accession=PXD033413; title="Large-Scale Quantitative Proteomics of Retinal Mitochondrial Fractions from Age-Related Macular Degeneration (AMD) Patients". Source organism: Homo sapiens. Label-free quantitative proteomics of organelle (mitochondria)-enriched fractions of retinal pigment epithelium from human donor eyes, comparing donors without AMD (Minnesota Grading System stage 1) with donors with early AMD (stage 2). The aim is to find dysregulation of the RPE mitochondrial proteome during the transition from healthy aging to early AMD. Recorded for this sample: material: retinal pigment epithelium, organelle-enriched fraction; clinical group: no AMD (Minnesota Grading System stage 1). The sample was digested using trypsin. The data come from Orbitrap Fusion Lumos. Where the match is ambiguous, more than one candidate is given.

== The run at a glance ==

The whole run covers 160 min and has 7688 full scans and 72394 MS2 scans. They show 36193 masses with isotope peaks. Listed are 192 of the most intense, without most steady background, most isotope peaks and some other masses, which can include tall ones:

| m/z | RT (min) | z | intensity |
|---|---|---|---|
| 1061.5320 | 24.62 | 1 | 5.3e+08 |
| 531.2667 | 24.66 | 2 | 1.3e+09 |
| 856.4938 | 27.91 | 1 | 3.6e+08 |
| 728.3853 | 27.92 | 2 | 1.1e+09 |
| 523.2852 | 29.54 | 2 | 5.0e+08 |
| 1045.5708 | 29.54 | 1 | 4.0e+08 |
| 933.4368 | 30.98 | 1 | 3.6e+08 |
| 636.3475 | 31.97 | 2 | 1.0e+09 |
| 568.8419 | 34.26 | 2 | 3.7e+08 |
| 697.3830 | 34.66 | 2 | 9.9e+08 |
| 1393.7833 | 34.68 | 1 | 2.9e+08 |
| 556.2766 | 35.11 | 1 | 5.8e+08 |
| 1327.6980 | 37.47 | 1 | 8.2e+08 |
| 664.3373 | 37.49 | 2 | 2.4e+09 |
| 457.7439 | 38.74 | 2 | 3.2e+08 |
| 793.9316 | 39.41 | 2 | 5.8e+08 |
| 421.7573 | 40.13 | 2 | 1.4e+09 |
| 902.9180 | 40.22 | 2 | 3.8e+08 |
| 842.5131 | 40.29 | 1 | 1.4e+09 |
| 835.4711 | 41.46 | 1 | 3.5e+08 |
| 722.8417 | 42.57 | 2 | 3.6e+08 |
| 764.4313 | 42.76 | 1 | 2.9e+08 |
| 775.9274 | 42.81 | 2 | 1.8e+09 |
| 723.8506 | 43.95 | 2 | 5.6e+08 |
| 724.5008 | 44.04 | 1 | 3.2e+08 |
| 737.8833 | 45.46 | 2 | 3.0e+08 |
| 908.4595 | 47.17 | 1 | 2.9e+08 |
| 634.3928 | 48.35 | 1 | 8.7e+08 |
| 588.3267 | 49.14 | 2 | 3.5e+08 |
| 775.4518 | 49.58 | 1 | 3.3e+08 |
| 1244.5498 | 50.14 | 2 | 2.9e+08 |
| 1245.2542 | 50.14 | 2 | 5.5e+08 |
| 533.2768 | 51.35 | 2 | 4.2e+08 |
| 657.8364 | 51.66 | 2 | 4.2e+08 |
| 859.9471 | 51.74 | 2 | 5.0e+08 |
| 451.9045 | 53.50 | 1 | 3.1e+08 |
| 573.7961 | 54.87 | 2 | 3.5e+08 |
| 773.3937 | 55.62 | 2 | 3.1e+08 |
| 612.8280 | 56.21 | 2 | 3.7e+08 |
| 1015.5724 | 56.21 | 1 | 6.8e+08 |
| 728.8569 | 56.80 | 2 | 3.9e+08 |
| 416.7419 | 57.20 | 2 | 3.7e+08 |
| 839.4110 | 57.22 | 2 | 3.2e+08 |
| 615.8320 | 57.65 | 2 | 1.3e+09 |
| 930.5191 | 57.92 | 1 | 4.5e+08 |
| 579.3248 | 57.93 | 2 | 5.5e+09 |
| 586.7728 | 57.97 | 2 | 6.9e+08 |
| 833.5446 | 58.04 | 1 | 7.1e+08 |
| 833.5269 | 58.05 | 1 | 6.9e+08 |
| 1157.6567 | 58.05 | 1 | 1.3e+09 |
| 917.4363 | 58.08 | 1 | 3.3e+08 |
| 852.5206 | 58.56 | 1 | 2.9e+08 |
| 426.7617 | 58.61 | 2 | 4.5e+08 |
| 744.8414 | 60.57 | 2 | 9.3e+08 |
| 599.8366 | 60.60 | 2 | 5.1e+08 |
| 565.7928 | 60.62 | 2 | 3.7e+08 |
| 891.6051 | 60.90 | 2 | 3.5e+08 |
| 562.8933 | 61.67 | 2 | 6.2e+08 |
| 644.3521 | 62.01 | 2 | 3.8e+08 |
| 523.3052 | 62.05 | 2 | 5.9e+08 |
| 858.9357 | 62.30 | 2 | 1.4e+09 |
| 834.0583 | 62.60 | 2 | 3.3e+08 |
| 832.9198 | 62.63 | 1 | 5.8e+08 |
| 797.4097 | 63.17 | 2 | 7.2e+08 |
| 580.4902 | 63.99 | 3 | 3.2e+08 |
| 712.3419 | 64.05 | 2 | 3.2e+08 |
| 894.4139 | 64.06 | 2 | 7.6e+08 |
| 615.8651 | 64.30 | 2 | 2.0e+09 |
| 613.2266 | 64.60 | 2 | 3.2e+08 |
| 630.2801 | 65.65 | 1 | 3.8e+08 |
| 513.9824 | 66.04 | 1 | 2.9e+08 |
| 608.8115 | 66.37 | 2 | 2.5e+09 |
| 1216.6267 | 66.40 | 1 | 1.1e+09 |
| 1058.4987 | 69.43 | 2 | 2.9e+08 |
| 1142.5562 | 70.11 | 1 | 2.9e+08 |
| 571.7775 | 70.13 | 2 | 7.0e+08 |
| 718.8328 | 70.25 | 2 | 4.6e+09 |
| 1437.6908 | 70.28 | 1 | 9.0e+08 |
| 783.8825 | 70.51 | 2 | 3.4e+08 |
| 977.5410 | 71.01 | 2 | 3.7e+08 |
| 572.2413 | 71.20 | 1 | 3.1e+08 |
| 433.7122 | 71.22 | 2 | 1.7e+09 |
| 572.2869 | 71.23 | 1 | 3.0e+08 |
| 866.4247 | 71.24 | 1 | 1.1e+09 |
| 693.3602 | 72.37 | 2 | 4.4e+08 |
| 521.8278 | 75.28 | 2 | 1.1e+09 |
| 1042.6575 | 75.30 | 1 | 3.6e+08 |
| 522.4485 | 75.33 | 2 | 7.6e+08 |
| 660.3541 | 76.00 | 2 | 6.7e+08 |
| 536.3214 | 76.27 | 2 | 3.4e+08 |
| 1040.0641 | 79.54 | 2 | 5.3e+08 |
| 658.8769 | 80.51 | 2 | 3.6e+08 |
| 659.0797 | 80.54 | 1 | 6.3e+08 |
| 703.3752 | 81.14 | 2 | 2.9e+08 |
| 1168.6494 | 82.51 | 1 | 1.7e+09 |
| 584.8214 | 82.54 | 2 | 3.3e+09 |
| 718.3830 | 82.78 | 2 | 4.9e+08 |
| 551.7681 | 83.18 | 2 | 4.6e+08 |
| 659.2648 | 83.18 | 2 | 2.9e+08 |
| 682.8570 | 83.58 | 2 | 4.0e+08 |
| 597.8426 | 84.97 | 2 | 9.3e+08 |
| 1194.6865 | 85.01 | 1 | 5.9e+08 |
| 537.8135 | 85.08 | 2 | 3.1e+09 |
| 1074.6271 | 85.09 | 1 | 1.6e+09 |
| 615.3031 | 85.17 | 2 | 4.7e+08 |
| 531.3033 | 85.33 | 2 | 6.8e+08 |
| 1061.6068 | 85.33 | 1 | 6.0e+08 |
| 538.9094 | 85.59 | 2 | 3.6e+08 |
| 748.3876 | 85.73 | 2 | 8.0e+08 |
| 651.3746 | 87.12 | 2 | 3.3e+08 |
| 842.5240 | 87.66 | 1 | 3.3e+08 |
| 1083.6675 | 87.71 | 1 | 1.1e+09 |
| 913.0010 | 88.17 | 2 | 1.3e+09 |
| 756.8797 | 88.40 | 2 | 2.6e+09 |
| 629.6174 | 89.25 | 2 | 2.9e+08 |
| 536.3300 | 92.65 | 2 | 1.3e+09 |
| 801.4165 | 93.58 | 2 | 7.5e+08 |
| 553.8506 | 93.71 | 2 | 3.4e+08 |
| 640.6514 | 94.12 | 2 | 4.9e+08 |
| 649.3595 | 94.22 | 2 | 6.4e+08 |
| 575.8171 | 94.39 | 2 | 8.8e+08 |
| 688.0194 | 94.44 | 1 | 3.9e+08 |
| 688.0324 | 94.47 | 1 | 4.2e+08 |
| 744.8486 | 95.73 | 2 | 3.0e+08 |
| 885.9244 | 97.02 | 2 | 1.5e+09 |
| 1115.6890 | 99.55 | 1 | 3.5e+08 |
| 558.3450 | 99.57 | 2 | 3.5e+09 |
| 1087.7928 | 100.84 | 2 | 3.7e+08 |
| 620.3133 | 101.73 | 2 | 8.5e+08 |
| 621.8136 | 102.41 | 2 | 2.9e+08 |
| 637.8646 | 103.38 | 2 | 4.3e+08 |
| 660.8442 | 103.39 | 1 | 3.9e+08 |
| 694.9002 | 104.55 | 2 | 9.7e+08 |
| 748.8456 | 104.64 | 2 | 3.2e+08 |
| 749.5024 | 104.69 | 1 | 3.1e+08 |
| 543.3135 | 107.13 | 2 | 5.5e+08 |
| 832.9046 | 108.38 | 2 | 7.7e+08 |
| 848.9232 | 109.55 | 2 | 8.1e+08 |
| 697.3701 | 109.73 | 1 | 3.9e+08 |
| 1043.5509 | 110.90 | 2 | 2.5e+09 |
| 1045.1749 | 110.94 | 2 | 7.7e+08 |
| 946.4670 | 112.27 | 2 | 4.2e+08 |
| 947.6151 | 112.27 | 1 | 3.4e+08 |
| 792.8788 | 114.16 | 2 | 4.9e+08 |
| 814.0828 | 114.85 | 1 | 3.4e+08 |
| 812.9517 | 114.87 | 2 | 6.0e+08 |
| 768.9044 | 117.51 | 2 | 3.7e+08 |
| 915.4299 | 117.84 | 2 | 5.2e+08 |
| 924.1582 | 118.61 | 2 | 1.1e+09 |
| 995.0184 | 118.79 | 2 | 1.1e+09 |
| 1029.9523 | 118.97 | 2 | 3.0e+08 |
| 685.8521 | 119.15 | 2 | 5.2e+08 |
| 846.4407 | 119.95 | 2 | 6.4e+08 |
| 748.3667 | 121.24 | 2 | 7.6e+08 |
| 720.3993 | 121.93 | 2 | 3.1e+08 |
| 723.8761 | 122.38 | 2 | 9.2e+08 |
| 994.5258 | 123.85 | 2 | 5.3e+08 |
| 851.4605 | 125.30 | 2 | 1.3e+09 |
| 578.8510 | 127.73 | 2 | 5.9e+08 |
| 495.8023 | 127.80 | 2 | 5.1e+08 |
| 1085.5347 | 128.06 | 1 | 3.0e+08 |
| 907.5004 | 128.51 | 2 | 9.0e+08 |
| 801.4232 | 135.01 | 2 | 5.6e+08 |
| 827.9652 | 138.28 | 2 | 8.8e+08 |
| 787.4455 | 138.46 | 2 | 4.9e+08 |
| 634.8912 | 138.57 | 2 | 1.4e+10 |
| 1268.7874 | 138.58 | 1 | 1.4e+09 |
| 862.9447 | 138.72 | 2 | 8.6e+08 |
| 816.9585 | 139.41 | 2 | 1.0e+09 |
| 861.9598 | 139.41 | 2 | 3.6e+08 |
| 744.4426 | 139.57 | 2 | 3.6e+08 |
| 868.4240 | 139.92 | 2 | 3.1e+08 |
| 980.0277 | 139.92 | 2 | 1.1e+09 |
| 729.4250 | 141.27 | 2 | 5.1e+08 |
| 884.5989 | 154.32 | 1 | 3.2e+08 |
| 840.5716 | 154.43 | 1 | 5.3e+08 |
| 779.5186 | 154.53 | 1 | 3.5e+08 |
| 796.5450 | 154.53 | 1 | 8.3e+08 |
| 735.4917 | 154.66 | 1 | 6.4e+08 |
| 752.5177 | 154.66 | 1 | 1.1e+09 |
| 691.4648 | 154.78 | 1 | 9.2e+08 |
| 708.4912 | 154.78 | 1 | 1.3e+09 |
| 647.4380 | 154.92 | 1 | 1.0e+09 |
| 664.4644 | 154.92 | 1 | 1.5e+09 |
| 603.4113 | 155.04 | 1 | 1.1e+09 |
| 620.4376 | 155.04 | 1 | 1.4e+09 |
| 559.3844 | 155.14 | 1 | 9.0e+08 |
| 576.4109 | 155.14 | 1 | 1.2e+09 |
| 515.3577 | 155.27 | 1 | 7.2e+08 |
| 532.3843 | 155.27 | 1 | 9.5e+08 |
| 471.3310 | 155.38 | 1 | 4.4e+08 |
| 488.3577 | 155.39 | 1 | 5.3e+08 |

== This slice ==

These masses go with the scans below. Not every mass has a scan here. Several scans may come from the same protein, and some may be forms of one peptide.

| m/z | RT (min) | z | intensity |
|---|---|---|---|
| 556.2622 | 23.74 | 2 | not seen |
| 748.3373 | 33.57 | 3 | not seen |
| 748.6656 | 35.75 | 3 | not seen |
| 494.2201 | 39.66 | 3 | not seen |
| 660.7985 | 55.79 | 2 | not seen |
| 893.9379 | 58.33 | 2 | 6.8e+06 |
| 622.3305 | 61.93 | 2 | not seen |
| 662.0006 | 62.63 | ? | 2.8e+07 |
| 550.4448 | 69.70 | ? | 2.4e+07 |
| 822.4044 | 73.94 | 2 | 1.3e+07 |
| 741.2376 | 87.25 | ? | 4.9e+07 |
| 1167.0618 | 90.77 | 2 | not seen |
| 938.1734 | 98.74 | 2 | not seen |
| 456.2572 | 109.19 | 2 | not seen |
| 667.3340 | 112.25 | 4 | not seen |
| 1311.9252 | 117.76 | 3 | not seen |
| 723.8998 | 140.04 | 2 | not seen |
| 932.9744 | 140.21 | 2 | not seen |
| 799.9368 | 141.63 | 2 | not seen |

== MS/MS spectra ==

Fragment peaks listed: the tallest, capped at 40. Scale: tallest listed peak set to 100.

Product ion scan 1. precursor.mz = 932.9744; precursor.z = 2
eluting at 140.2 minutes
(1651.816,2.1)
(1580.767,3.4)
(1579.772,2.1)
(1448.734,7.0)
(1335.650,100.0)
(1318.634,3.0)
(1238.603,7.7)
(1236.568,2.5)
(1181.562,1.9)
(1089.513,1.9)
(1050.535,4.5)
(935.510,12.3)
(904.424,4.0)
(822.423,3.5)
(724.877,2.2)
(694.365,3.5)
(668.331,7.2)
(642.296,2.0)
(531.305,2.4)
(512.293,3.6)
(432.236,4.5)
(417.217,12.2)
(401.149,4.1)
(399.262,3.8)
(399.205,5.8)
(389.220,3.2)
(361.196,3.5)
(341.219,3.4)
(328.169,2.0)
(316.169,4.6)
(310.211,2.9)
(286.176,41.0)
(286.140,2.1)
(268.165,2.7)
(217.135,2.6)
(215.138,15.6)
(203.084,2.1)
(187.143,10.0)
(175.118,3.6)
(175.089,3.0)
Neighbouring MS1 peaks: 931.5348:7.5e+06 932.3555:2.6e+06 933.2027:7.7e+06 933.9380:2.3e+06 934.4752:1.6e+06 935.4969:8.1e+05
Labelled peaks: 175.118 y1, 361.196 y2, 432.236 y3, 531.305 y4, 694.365 y5, 822.423 y6, 935.510 y7, 1050.535 y8, 1181.562 y9, 1238.603 y10, 1335.650 y11, 668.331 y11²⁺, 1448.734 y12, 724.877 y12²⁺, 1579.772 y13, 215.138 b2, 286.176 b3, 417.217 b4, 1318.634 y11-NH3, 268.165 b3-H2O, 399.205 b4-H2O, 512.293 b5-H2O, 187.143 a2, 389.220 a4, 175.089 internal-AM-CO, 203.084 internal-AM, 316.169 internal-LAM, 401.149 internal-PGMD, 1580.767 y13 M+1
Candidates, best first:
1. TLAMLPGMDLQYVAWR [99%]
Source protein: Protein O-linked-mannose beta-1,4-N-acetylglucosaminyltransferase 2 (POMGNT2, Q8NAT1)

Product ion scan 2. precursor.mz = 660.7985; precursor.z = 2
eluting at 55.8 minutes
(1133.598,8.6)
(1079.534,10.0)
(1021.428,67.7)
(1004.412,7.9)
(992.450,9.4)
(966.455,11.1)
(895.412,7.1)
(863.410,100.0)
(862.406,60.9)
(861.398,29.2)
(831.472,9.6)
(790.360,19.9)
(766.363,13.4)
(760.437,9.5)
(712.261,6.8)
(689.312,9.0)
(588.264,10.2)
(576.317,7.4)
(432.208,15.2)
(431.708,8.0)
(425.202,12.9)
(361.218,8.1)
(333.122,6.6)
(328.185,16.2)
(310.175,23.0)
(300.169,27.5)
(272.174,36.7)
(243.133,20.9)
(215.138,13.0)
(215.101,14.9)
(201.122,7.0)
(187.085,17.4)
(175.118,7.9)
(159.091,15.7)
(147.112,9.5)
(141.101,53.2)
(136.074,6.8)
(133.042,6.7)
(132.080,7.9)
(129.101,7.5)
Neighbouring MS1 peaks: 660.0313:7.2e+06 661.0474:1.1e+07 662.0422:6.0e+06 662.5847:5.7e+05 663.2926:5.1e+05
Labelled peaks: 147.112 y1, 310.175 y2, 425.202 y3, 588.264 y4, 689.312 y5, 790.360 y6, 861.398 y7, 1021.428 y8, 300.169 b2, 129.101 y1-H2O, 272.174 a2, 432.208 a3, 333.122 internal-C[Carbamidomethyl]AT, 133.042 imm. C(cam), 136.074 imm. Y, 159.091 imm. W
Candidates, best first:
1. LWC[Carbamidomethyl]ATTYDYK [99%]
Source protein: Protein sel-1 homolog 1 (SEL1L, Q9UBV2)
Looks chimeric with: STSGGTAALGC[Carbamidomethyl]LVK, 2+, precursor 661.34. Ions: 576.317 y5, 760.437 y7, 831.472 y8, 1133.598 y12

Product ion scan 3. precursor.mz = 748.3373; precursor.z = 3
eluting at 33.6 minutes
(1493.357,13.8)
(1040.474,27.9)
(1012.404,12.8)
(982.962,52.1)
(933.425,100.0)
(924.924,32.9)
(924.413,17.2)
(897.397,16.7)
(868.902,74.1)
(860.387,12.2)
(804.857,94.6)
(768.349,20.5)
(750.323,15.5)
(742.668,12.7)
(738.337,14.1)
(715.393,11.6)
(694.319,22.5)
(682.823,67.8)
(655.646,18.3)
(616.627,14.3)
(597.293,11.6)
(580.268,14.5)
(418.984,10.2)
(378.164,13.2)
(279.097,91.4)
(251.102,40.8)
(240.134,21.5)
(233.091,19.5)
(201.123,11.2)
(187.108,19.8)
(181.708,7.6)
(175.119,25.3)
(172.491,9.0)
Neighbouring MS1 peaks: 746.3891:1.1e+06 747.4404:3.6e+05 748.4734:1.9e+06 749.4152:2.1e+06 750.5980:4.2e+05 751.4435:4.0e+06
Labelled peaks: 175.119 y1, 768.349 y6, 897.397 y7, 1012.404 y8, 682.823 y11²⁺, 804.857 y13²⁺, 868.902 y14²⁺, 933.425 y15²⁺, 982.962 y16²⁺, 655.646 y16³⁺, 1040.474 y17²⁺, 279.097 b2, 378.164 b3, 750.323 b6, 738.337 b12²⁺, 860.387 y14-NH3²⁺, 924.413 y15-H2O²⁺, 924.924 y15-NH3²⁺, 251.102 a2, 742.668 precursor-NH3³⁺
Candidates, best first:
1. YDVEKDEPVRDENGYC[Carbamidomethyl]VR [99%]
Source protein: Long-chain fatty acid transport protein 2 (SLC27A2, O14975)

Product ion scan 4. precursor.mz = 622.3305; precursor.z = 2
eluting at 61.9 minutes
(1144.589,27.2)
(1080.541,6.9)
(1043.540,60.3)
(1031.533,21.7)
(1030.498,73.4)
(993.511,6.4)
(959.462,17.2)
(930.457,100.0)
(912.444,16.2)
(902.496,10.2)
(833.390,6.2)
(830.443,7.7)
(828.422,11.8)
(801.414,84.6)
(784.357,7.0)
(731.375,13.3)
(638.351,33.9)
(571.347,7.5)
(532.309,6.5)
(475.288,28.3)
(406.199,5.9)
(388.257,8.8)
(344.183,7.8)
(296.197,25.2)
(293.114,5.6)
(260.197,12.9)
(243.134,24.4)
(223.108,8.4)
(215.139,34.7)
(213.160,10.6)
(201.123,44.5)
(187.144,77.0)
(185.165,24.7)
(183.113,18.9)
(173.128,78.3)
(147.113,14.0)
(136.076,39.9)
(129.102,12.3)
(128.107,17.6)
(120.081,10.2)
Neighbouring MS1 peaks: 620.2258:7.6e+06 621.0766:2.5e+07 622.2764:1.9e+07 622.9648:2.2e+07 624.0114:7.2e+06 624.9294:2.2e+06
Labelled peaks: 147.113 y1, 260.197 y2, 388.257 y3, 475.288 y4, 638.351 y5, 801.414 y6, 930.457 y7, 1043.540 y8, 1144.589 y9, 201.123 b2, 129.102 y1-H2O, 912.444 y7-H2O, 183.113 b2-H2O, 296.197 b3-H2O, 173.128 a2, 187.144 internal-TI-CO, 215.139 internal-TI, 243.134 internal-IE, 293.114 internal-EY, 344.183 internal-TIE, 406.199 internal-IEY, 136.076 imm. Y
Candidates, best first:
1. VTIEYYSQLK [99%]
Source protein: 4-trimethylaminobutyraldehyde dehydrogenase (ALDH9A1, P49189)

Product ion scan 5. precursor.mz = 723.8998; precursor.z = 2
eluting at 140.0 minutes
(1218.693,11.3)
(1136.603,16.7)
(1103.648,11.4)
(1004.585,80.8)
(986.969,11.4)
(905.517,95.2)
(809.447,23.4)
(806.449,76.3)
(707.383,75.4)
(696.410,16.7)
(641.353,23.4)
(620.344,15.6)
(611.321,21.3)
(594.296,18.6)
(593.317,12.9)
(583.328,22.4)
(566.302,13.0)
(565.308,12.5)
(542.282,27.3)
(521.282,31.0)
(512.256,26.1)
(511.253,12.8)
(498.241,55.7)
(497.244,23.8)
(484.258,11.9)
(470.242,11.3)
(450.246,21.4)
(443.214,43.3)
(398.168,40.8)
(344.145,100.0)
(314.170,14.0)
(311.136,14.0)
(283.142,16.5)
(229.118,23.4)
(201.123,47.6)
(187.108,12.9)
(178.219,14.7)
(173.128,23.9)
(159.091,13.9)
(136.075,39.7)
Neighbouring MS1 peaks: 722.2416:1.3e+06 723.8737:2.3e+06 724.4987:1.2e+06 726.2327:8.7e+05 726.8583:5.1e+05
Labelled peaks: 450.246 y4, 521.282 y5, 620.344 y6, 707.383 y7, 806.449 y8, 905.517 y9, 1004.585 y10, 1103.648 y11, 1218.693 y12, 229.118 b2, 344.145 b3, 443.214 b4, 542.282 b5, 641.353 b6, 809.447 b8-H2O, 201.123 a2, 187.108 internal-VS, 314.170 internal-DVV
Candidates, best first:
1. DLDVVVVSVAGAFR [99%]
Source protein: Atlastin-3 (ATL3, Q6DD88)

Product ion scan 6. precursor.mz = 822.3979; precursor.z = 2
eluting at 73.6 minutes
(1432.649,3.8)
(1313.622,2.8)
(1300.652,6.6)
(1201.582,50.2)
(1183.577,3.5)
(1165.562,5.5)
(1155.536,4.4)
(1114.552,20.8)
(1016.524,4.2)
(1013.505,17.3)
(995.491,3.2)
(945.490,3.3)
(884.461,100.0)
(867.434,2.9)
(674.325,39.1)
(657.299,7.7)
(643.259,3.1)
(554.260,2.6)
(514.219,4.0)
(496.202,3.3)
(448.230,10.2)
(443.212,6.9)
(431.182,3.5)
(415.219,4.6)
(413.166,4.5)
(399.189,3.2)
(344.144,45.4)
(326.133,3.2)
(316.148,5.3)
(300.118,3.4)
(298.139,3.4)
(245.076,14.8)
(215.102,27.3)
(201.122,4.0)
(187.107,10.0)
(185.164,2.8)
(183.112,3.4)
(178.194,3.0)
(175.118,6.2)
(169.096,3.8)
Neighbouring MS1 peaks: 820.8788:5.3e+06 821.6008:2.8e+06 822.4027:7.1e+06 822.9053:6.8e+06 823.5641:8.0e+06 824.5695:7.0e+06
Labelled peaks: 175.118 y1, 448.230 y3, 674.325 y5, 884.461 y7, 1013.505 y8, 1114.552 y9, 1201.582 y10, 1300.652 y11, 215.102 b2, 344.144 b3, 443.212 b4, 657.299 y5-NH3, 867.434 y7-NH3, 995.491 y8-H2O, 1183.577 y10-H2O, 326.133 b3-H2O, 187.107 a2, 316.148 a3, 415.219 a4, 245.076 internal-DE
Candidates, best first:
1. VDEVSTEPIPESWR [99%]
Source protein: Long-chain fatty acid transport protein 2 (SLC27A2, O14975)

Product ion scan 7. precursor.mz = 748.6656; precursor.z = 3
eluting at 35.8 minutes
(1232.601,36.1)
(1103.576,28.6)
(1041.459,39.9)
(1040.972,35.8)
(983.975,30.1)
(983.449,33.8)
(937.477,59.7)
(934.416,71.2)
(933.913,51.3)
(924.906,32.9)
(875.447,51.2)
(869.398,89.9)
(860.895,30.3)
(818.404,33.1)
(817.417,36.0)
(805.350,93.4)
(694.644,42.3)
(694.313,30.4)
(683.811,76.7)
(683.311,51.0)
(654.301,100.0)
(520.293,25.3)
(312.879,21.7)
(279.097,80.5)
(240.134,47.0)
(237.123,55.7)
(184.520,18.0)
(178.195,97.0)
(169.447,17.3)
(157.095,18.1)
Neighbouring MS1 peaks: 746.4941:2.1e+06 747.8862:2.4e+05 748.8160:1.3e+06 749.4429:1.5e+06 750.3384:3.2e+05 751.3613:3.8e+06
Labelled peaks: 654.301 y5, 683.311 y11²⁺, 805.350 y13²⁺, 869.398 y14²⁺, 933.913 y15²⁺, 983.449 y16²⁺, 1040.972 y17²⁺, 694.313 y17³⁺, 279.097 b2, 860.895 y14-NH3²⁺, 924.906 y15-H2O²⁺, 683.811 y11²⁺ M+1, 694.644 y17³⁺ M+1, 934.416 y15²⁺ M+1
Candidates, best first:
1. YDVEKDEPVRDEN[Deamidated]GYC[Carbamidomethyl]VR [40%]
Source protein: Long-chain fatty acid transport protein 2 (SLC27A2, O14975), if the peptide is right

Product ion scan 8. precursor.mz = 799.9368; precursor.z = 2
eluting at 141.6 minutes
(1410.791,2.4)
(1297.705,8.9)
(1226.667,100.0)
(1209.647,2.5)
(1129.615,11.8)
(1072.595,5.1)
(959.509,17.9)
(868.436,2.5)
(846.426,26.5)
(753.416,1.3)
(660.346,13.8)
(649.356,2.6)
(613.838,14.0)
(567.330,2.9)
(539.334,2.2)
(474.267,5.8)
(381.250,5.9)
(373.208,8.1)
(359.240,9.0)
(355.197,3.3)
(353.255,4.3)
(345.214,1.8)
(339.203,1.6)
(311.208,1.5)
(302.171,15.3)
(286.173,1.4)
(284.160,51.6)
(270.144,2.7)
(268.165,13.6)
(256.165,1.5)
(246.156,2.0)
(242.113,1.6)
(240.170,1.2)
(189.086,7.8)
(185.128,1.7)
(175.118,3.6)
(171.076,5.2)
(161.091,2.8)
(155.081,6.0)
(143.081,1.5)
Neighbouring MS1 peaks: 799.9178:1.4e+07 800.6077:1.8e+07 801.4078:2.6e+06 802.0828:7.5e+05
Labelled peaks: 175.118 y1, 246.156 y2, 359.240 y3, 474.267 y4, 660.346 y5, 846.426 y6, 959.509 y7, 1072.595 y8, 1129.615 y9, 1226.667 y10, 613.838 y10²⁺, 1297.705 y11, 649.356 y11²⁺, 1410.791 y12, 189.086 b2, 302.171 b3, 373.208 b4, 1209.647 y10-NH3, 171.076 b2-H2O, 284.160 b3-H2O, 355.197 b4-H2O, 161.091 a2, 345.214 a4, 155.081 internal-PG, 185.128 internal-LA, 268.165 internal-PGL, 339.203 internal-LAPG, 381.250 internal-PGLL, 567.330 internal-PGLLW
Candidates, best first:
1. STLAPGLLWWDLAR [99%]
Source protein: Sodium/iodide cotransporter (SLC5A5, Q92911)

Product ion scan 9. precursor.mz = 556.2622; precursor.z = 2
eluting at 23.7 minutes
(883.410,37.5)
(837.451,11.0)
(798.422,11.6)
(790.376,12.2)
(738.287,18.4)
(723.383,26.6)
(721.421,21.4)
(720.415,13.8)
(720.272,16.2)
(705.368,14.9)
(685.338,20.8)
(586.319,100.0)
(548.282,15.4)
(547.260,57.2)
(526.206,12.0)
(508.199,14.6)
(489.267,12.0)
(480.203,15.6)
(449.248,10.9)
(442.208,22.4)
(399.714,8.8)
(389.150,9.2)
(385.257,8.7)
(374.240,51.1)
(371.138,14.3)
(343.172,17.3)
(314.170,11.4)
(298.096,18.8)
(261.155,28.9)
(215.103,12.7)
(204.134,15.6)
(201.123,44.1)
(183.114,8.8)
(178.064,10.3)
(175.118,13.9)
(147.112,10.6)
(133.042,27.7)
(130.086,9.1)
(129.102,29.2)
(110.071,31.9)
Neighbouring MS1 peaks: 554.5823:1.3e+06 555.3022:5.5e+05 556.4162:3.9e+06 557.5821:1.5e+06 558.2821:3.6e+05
Labelled peaks: 147.112 y1, 204.134 y2, 261.155 y3, 374.240 y4, 489.267 y5, 586.319 y6, 723.383 y7, 883.410 y8, 442.208 y8²⁺, 389.150 b3, 526.206 b4, 738.287 b6, 129.102 y1-H2O, 130.086 y1-NH3, 705.368 y7-H2O, 371.138 b3-H2O, 508.199 b4-H2O, 720.272 b6-H2O, 201.123 a2, 547.260 precursor-H2O²⁺, 298.096 internal-C[Carbamidomethyl]H, 110.071 imm. H, 133.042 imm. C(cam)
Candidates, best first:
1. EVC[Carbamidomethyl]HPDIGGK [99%]
Source protein: Anoctamin-6 (ANO6, Q4KMQ2)

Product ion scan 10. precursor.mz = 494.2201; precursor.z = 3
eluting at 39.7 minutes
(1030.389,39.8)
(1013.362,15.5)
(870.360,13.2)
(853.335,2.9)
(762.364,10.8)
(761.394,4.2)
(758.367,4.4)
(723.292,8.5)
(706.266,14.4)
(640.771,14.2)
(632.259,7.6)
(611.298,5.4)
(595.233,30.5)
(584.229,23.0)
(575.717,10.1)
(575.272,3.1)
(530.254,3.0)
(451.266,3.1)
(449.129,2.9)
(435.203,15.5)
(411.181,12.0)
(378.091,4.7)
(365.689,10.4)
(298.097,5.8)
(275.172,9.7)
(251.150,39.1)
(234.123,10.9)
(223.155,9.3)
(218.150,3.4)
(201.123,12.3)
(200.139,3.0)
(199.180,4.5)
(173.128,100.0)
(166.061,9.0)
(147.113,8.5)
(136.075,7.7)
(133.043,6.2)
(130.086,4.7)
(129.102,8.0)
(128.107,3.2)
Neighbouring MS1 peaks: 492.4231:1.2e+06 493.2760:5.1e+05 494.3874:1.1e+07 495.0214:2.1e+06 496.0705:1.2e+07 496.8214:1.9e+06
Labelled peaks: 147.113 y1, 218.150 y2, 275.172 y3, 435.203 y4, 595.233 y5, 723.292 y6, 870.360 y7, 1030.389 y8, 584.229 y9²⁺, 640.771 y10²⁺, 201.123 b2, 451.266 b4, 611.298 b5, 758.367 b6, 632.259 b10²⁺, 129.102 y1-H2O, 130.086 y1-NH3, 200.139 y2-H2O, 706.266 y6-NH3, 853.335 y7-NH3, 1013.362 y8-NH3, 575.717 y9-NH3²⁺, 173.128 a2, 223.155 internal-LH-CO, 251.150 internal-LH, 298.097 internal-HC[Carbamidomethyl], 378.091 internal-C[Carbamidomethyl]C[Carbamidomethyl]G, 411.181 internal-LHC[Carbamidomethyl], 449.129 internal-QC[Carbamidomethyl]C[Carbamidomethyl], 133.043 imm. C(cam)
Candidates, best first:
1. SLLHC[Carbamidomethyl]FQC[Carbamidomethyl]C[Carbamidomethyl]GAK [99%]
Source protein: Long-chain fatty acid transport protein 2 (SLC27A2, O14975)

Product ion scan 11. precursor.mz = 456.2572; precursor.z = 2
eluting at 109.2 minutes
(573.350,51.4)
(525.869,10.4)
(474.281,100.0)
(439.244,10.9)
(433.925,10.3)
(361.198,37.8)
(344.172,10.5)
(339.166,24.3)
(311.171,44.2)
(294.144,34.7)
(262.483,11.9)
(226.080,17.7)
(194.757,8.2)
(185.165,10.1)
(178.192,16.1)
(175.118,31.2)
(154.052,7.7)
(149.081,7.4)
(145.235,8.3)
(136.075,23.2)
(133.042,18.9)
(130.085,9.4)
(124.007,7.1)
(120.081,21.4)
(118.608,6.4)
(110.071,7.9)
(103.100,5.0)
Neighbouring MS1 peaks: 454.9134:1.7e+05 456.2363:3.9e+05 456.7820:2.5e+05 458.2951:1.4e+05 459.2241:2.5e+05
Labelled peaks: 175.118 y1, 361.198 y2, 474.281 y3, 573.350 y4, 226.080 b2, 339.166 b3, 344.172 y2-NH3, 311.171 a3
Candidates, best first:
1. [Gln->pyro-Glu]-QNIVLWR [99%]
Source protein: Vacuole membrane protein 1 (VMP1, Q96GC9)

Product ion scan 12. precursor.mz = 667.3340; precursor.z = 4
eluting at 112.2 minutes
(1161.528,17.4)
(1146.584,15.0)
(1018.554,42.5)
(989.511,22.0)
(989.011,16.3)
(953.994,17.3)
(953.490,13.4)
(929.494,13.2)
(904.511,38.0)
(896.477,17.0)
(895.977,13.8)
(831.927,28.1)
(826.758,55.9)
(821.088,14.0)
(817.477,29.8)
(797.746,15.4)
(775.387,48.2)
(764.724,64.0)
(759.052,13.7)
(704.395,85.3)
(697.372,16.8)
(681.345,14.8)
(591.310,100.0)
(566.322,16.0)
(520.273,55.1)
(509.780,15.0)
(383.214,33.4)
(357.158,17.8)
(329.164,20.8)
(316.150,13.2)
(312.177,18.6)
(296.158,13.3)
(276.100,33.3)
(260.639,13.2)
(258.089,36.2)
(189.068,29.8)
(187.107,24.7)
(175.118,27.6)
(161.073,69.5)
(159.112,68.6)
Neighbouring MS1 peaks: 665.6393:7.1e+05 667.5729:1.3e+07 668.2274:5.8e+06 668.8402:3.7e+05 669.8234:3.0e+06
Labelled peaks: 175.118 y1, 312.177 y2, 383.214 y3, 520.273 y4, 260.639 y4²⁺, 591.310 y5, 296.158 y5²⁺, 704.395 y6, 817.477 y7, 904.511 y8, 1018.554 y9, 509.780 y9²⁺, 566.322 y10²⁺, 681.345 y12²⁺, 775.387 y14²⁺, 831.927 y15²⁺, 895.977 y16²⁺, 953.490 y17²⁺, 989.011 y18²⁺, 697.372 y19³⁺, 1146.584 y21²⁺, 764.724 y21³⁺, 797.746 y22³⁺, 826.758 y23³⁺, 189.068 b2, 276.100 b3, 258.089 b3-H2O, 357.158 b4-H2O, 161.073 a2, 159.112 internal-SV-CO, 187.107 internal-SV, 316.150 internal-SDL, 896.477 y16²⁺ M+1, 953.994 y17²⁺ M+1, 989.511 y18²⁺ M+1
Candidates, best first:
1. GMSVSDLADKLSTDDLNSLIAHAHR [99%]
Source protein: MICOS complex subunit MIC60 (IMMT, Q16891)

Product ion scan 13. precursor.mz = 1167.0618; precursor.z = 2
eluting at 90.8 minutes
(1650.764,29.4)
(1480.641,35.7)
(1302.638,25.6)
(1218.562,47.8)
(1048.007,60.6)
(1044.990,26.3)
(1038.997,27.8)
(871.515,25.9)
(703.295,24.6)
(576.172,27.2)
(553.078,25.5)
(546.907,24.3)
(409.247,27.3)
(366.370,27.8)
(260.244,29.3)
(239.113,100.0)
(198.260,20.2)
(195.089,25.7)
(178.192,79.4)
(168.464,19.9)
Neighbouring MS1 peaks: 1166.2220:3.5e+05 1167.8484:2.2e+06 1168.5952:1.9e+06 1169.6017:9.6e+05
Labelled peaks: 409.247 y3, 1218.562 y12, 1480.641 y14, 1650.764 y16, 1048.007 y20²⁺, 239.113 b2, 1038.997 y20-H2O²⁺
Candidates, best first:
1. THPSIFGIFDGHGGETAAEYVK [60%]
Source protein: Protein phosphatase 1L (PPM1L, Q5SGD2), if the peptide is right

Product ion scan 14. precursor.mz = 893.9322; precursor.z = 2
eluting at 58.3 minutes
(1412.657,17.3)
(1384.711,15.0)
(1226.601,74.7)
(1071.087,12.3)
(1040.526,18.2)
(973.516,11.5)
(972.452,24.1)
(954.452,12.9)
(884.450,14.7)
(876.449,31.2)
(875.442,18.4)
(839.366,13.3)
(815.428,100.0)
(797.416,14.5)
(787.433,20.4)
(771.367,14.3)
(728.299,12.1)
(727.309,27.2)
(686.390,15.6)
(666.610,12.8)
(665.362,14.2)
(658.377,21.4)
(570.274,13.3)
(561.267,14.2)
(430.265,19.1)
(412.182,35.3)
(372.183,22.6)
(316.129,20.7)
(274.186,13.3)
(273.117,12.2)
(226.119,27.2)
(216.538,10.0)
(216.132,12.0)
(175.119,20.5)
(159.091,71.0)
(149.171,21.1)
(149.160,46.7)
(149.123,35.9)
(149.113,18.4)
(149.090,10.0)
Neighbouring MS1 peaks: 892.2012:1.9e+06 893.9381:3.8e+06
Labelled peaks: 561.267 y5, 972.452 y9, 686.390 b7, 815.428 b8, 1040.526 b10, 1226.601 b12, 1412.657 b13, 771.367 b14²⁺, 797.416 b8-H2O, 787.433 a8, 412.182 internal-EPQG, 727.309 internal-PQGEWE, 159.091 imm. W
Candidates, best first:
1. KVTNGSVEPQGEWEGAV [90%]
Source protein: Protein GPR107 (GPR107, Q5VW38)

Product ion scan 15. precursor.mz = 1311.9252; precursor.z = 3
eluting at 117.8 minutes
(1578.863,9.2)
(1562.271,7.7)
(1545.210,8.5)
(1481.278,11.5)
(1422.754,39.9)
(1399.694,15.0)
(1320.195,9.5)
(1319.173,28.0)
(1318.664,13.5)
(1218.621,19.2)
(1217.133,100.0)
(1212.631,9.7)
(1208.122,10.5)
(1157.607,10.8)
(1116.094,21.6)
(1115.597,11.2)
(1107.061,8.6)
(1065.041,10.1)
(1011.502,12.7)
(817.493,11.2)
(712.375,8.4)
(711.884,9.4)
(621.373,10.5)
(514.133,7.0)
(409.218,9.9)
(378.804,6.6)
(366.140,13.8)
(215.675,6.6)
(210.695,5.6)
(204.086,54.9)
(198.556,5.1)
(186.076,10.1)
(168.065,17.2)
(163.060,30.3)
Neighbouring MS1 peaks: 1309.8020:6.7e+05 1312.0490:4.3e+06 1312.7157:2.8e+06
Labelled peaks: 409.218 y3, 621.373 y5, 1212.631 y10, 1422.754 y12, 711.884 y12²⁺, 1578.863 y14, 168.065 HexNAc-2H2O, 186.076 HexNAc-H2O, 204.086 HexNAc, 366.140 HexHexNAc, 1115.597 Y0²⁺, 1217.133 Y1²⁺, 1318.664 Y2²⁺, 1399.694 Y3²⁺, 1116.094 Y0²⁺ M+1, 1319.173 Y2²⁺ M+1
Candidates, best first:
1. LN[Glycan:HexNAc2Hex8]VSHTGVPLGEEYILVFSR selected as M+1 [90%]
Source protein: Protein O-linked-mannose beta-1,4-N-acetylglucosaminyltransferase 2 (POMGNT2, Q8NAT1)

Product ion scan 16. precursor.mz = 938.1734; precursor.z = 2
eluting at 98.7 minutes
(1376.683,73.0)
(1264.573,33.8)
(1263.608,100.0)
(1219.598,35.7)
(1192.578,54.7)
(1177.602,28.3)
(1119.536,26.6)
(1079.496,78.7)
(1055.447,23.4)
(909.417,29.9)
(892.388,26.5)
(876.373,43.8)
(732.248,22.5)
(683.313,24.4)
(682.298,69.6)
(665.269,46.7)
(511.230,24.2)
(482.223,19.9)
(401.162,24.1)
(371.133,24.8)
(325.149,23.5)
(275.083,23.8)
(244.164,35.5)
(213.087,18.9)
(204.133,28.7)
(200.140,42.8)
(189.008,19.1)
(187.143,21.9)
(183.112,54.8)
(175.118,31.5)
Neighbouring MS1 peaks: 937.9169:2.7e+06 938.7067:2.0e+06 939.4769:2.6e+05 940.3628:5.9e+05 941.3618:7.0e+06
Labelled peaks: no assignments
Candidates, best first: no reliable match

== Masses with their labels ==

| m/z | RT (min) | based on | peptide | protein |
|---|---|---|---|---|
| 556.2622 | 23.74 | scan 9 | EVC[Carbamidomethyl]HPDIGGK | ANO6 |
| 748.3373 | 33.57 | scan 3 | YDVEKDEPVRDENGYC[Carbamidomethyl]VR | SLC27A2 |
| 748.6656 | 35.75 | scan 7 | YDVEKDEPVRDEN[Deamidated]GYC[Carbamidomethyl]VR (only a guess) | SLC27A2, if the peptide is right |
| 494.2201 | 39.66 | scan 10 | SLLHC[Carbamidomethyl]FQC[Carbamidomethyl]C[Carbamidomethyl]GAK | SLC27A2 |
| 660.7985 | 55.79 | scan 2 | LWC[Carbamidomethyl]ATTYDYK | SEL1L |
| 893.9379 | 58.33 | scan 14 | KVTNGSVEPQGEWEGAV | GPR107 |
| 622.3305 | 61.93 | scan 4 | VTIEYYSQLK | ALDH9A1 |
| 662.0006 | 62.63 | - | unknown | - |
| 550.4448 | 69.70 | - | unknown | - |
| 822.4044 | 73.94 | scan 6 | VDEVSTEPIPESWR | SLC27A2 |
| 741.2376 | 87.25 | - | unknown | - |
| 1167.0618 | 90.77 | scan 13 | THPSIFGIFDGHGGETAAEYVK (uncertain) | PPM1L, if the peptide is right |
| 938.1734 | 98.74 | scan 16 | unknown | - |
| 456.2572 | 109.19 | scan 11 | [Gln->pyro-Glu]-QNIVLWR | VMP1 |
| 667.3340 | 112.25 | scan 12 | GMSVSDLADKLSTDDLNSLIAHAHR | IMMT |
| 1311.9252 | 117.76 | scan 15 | LN[Glycan:HexNAc2Hex8]VSHTGVPLGEEYILVFSR selected as M+1 | POMGNT2 |
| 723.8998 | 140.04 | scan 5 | DLDVVVVSVAGAFR | ATL3 |
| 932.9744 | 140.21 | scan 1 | TLAMLPGMDLQYVAWR | POMGNT2 |
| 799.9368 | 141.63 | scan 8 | STLAPGLLWWDLAR | SLC5A5 |

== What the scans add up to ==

- Scans 1 and 15: 2 peptides of Protein O-linked-mannose beta-1,4-N-acetylglucosaminyltransferase 2 (POMGNT2, Q8NAT1). These scans cover residues 275-294 and 379-394 of its 580 residues.
- Scans 3, 6 and 10: 3 peptides of Long-chain fatty acid transport protein 2 (SLC27A2, O14975). These scans cover residues 142-153, 198-211 and 399-416 of its 620 residues. Scan 7 may belong here too.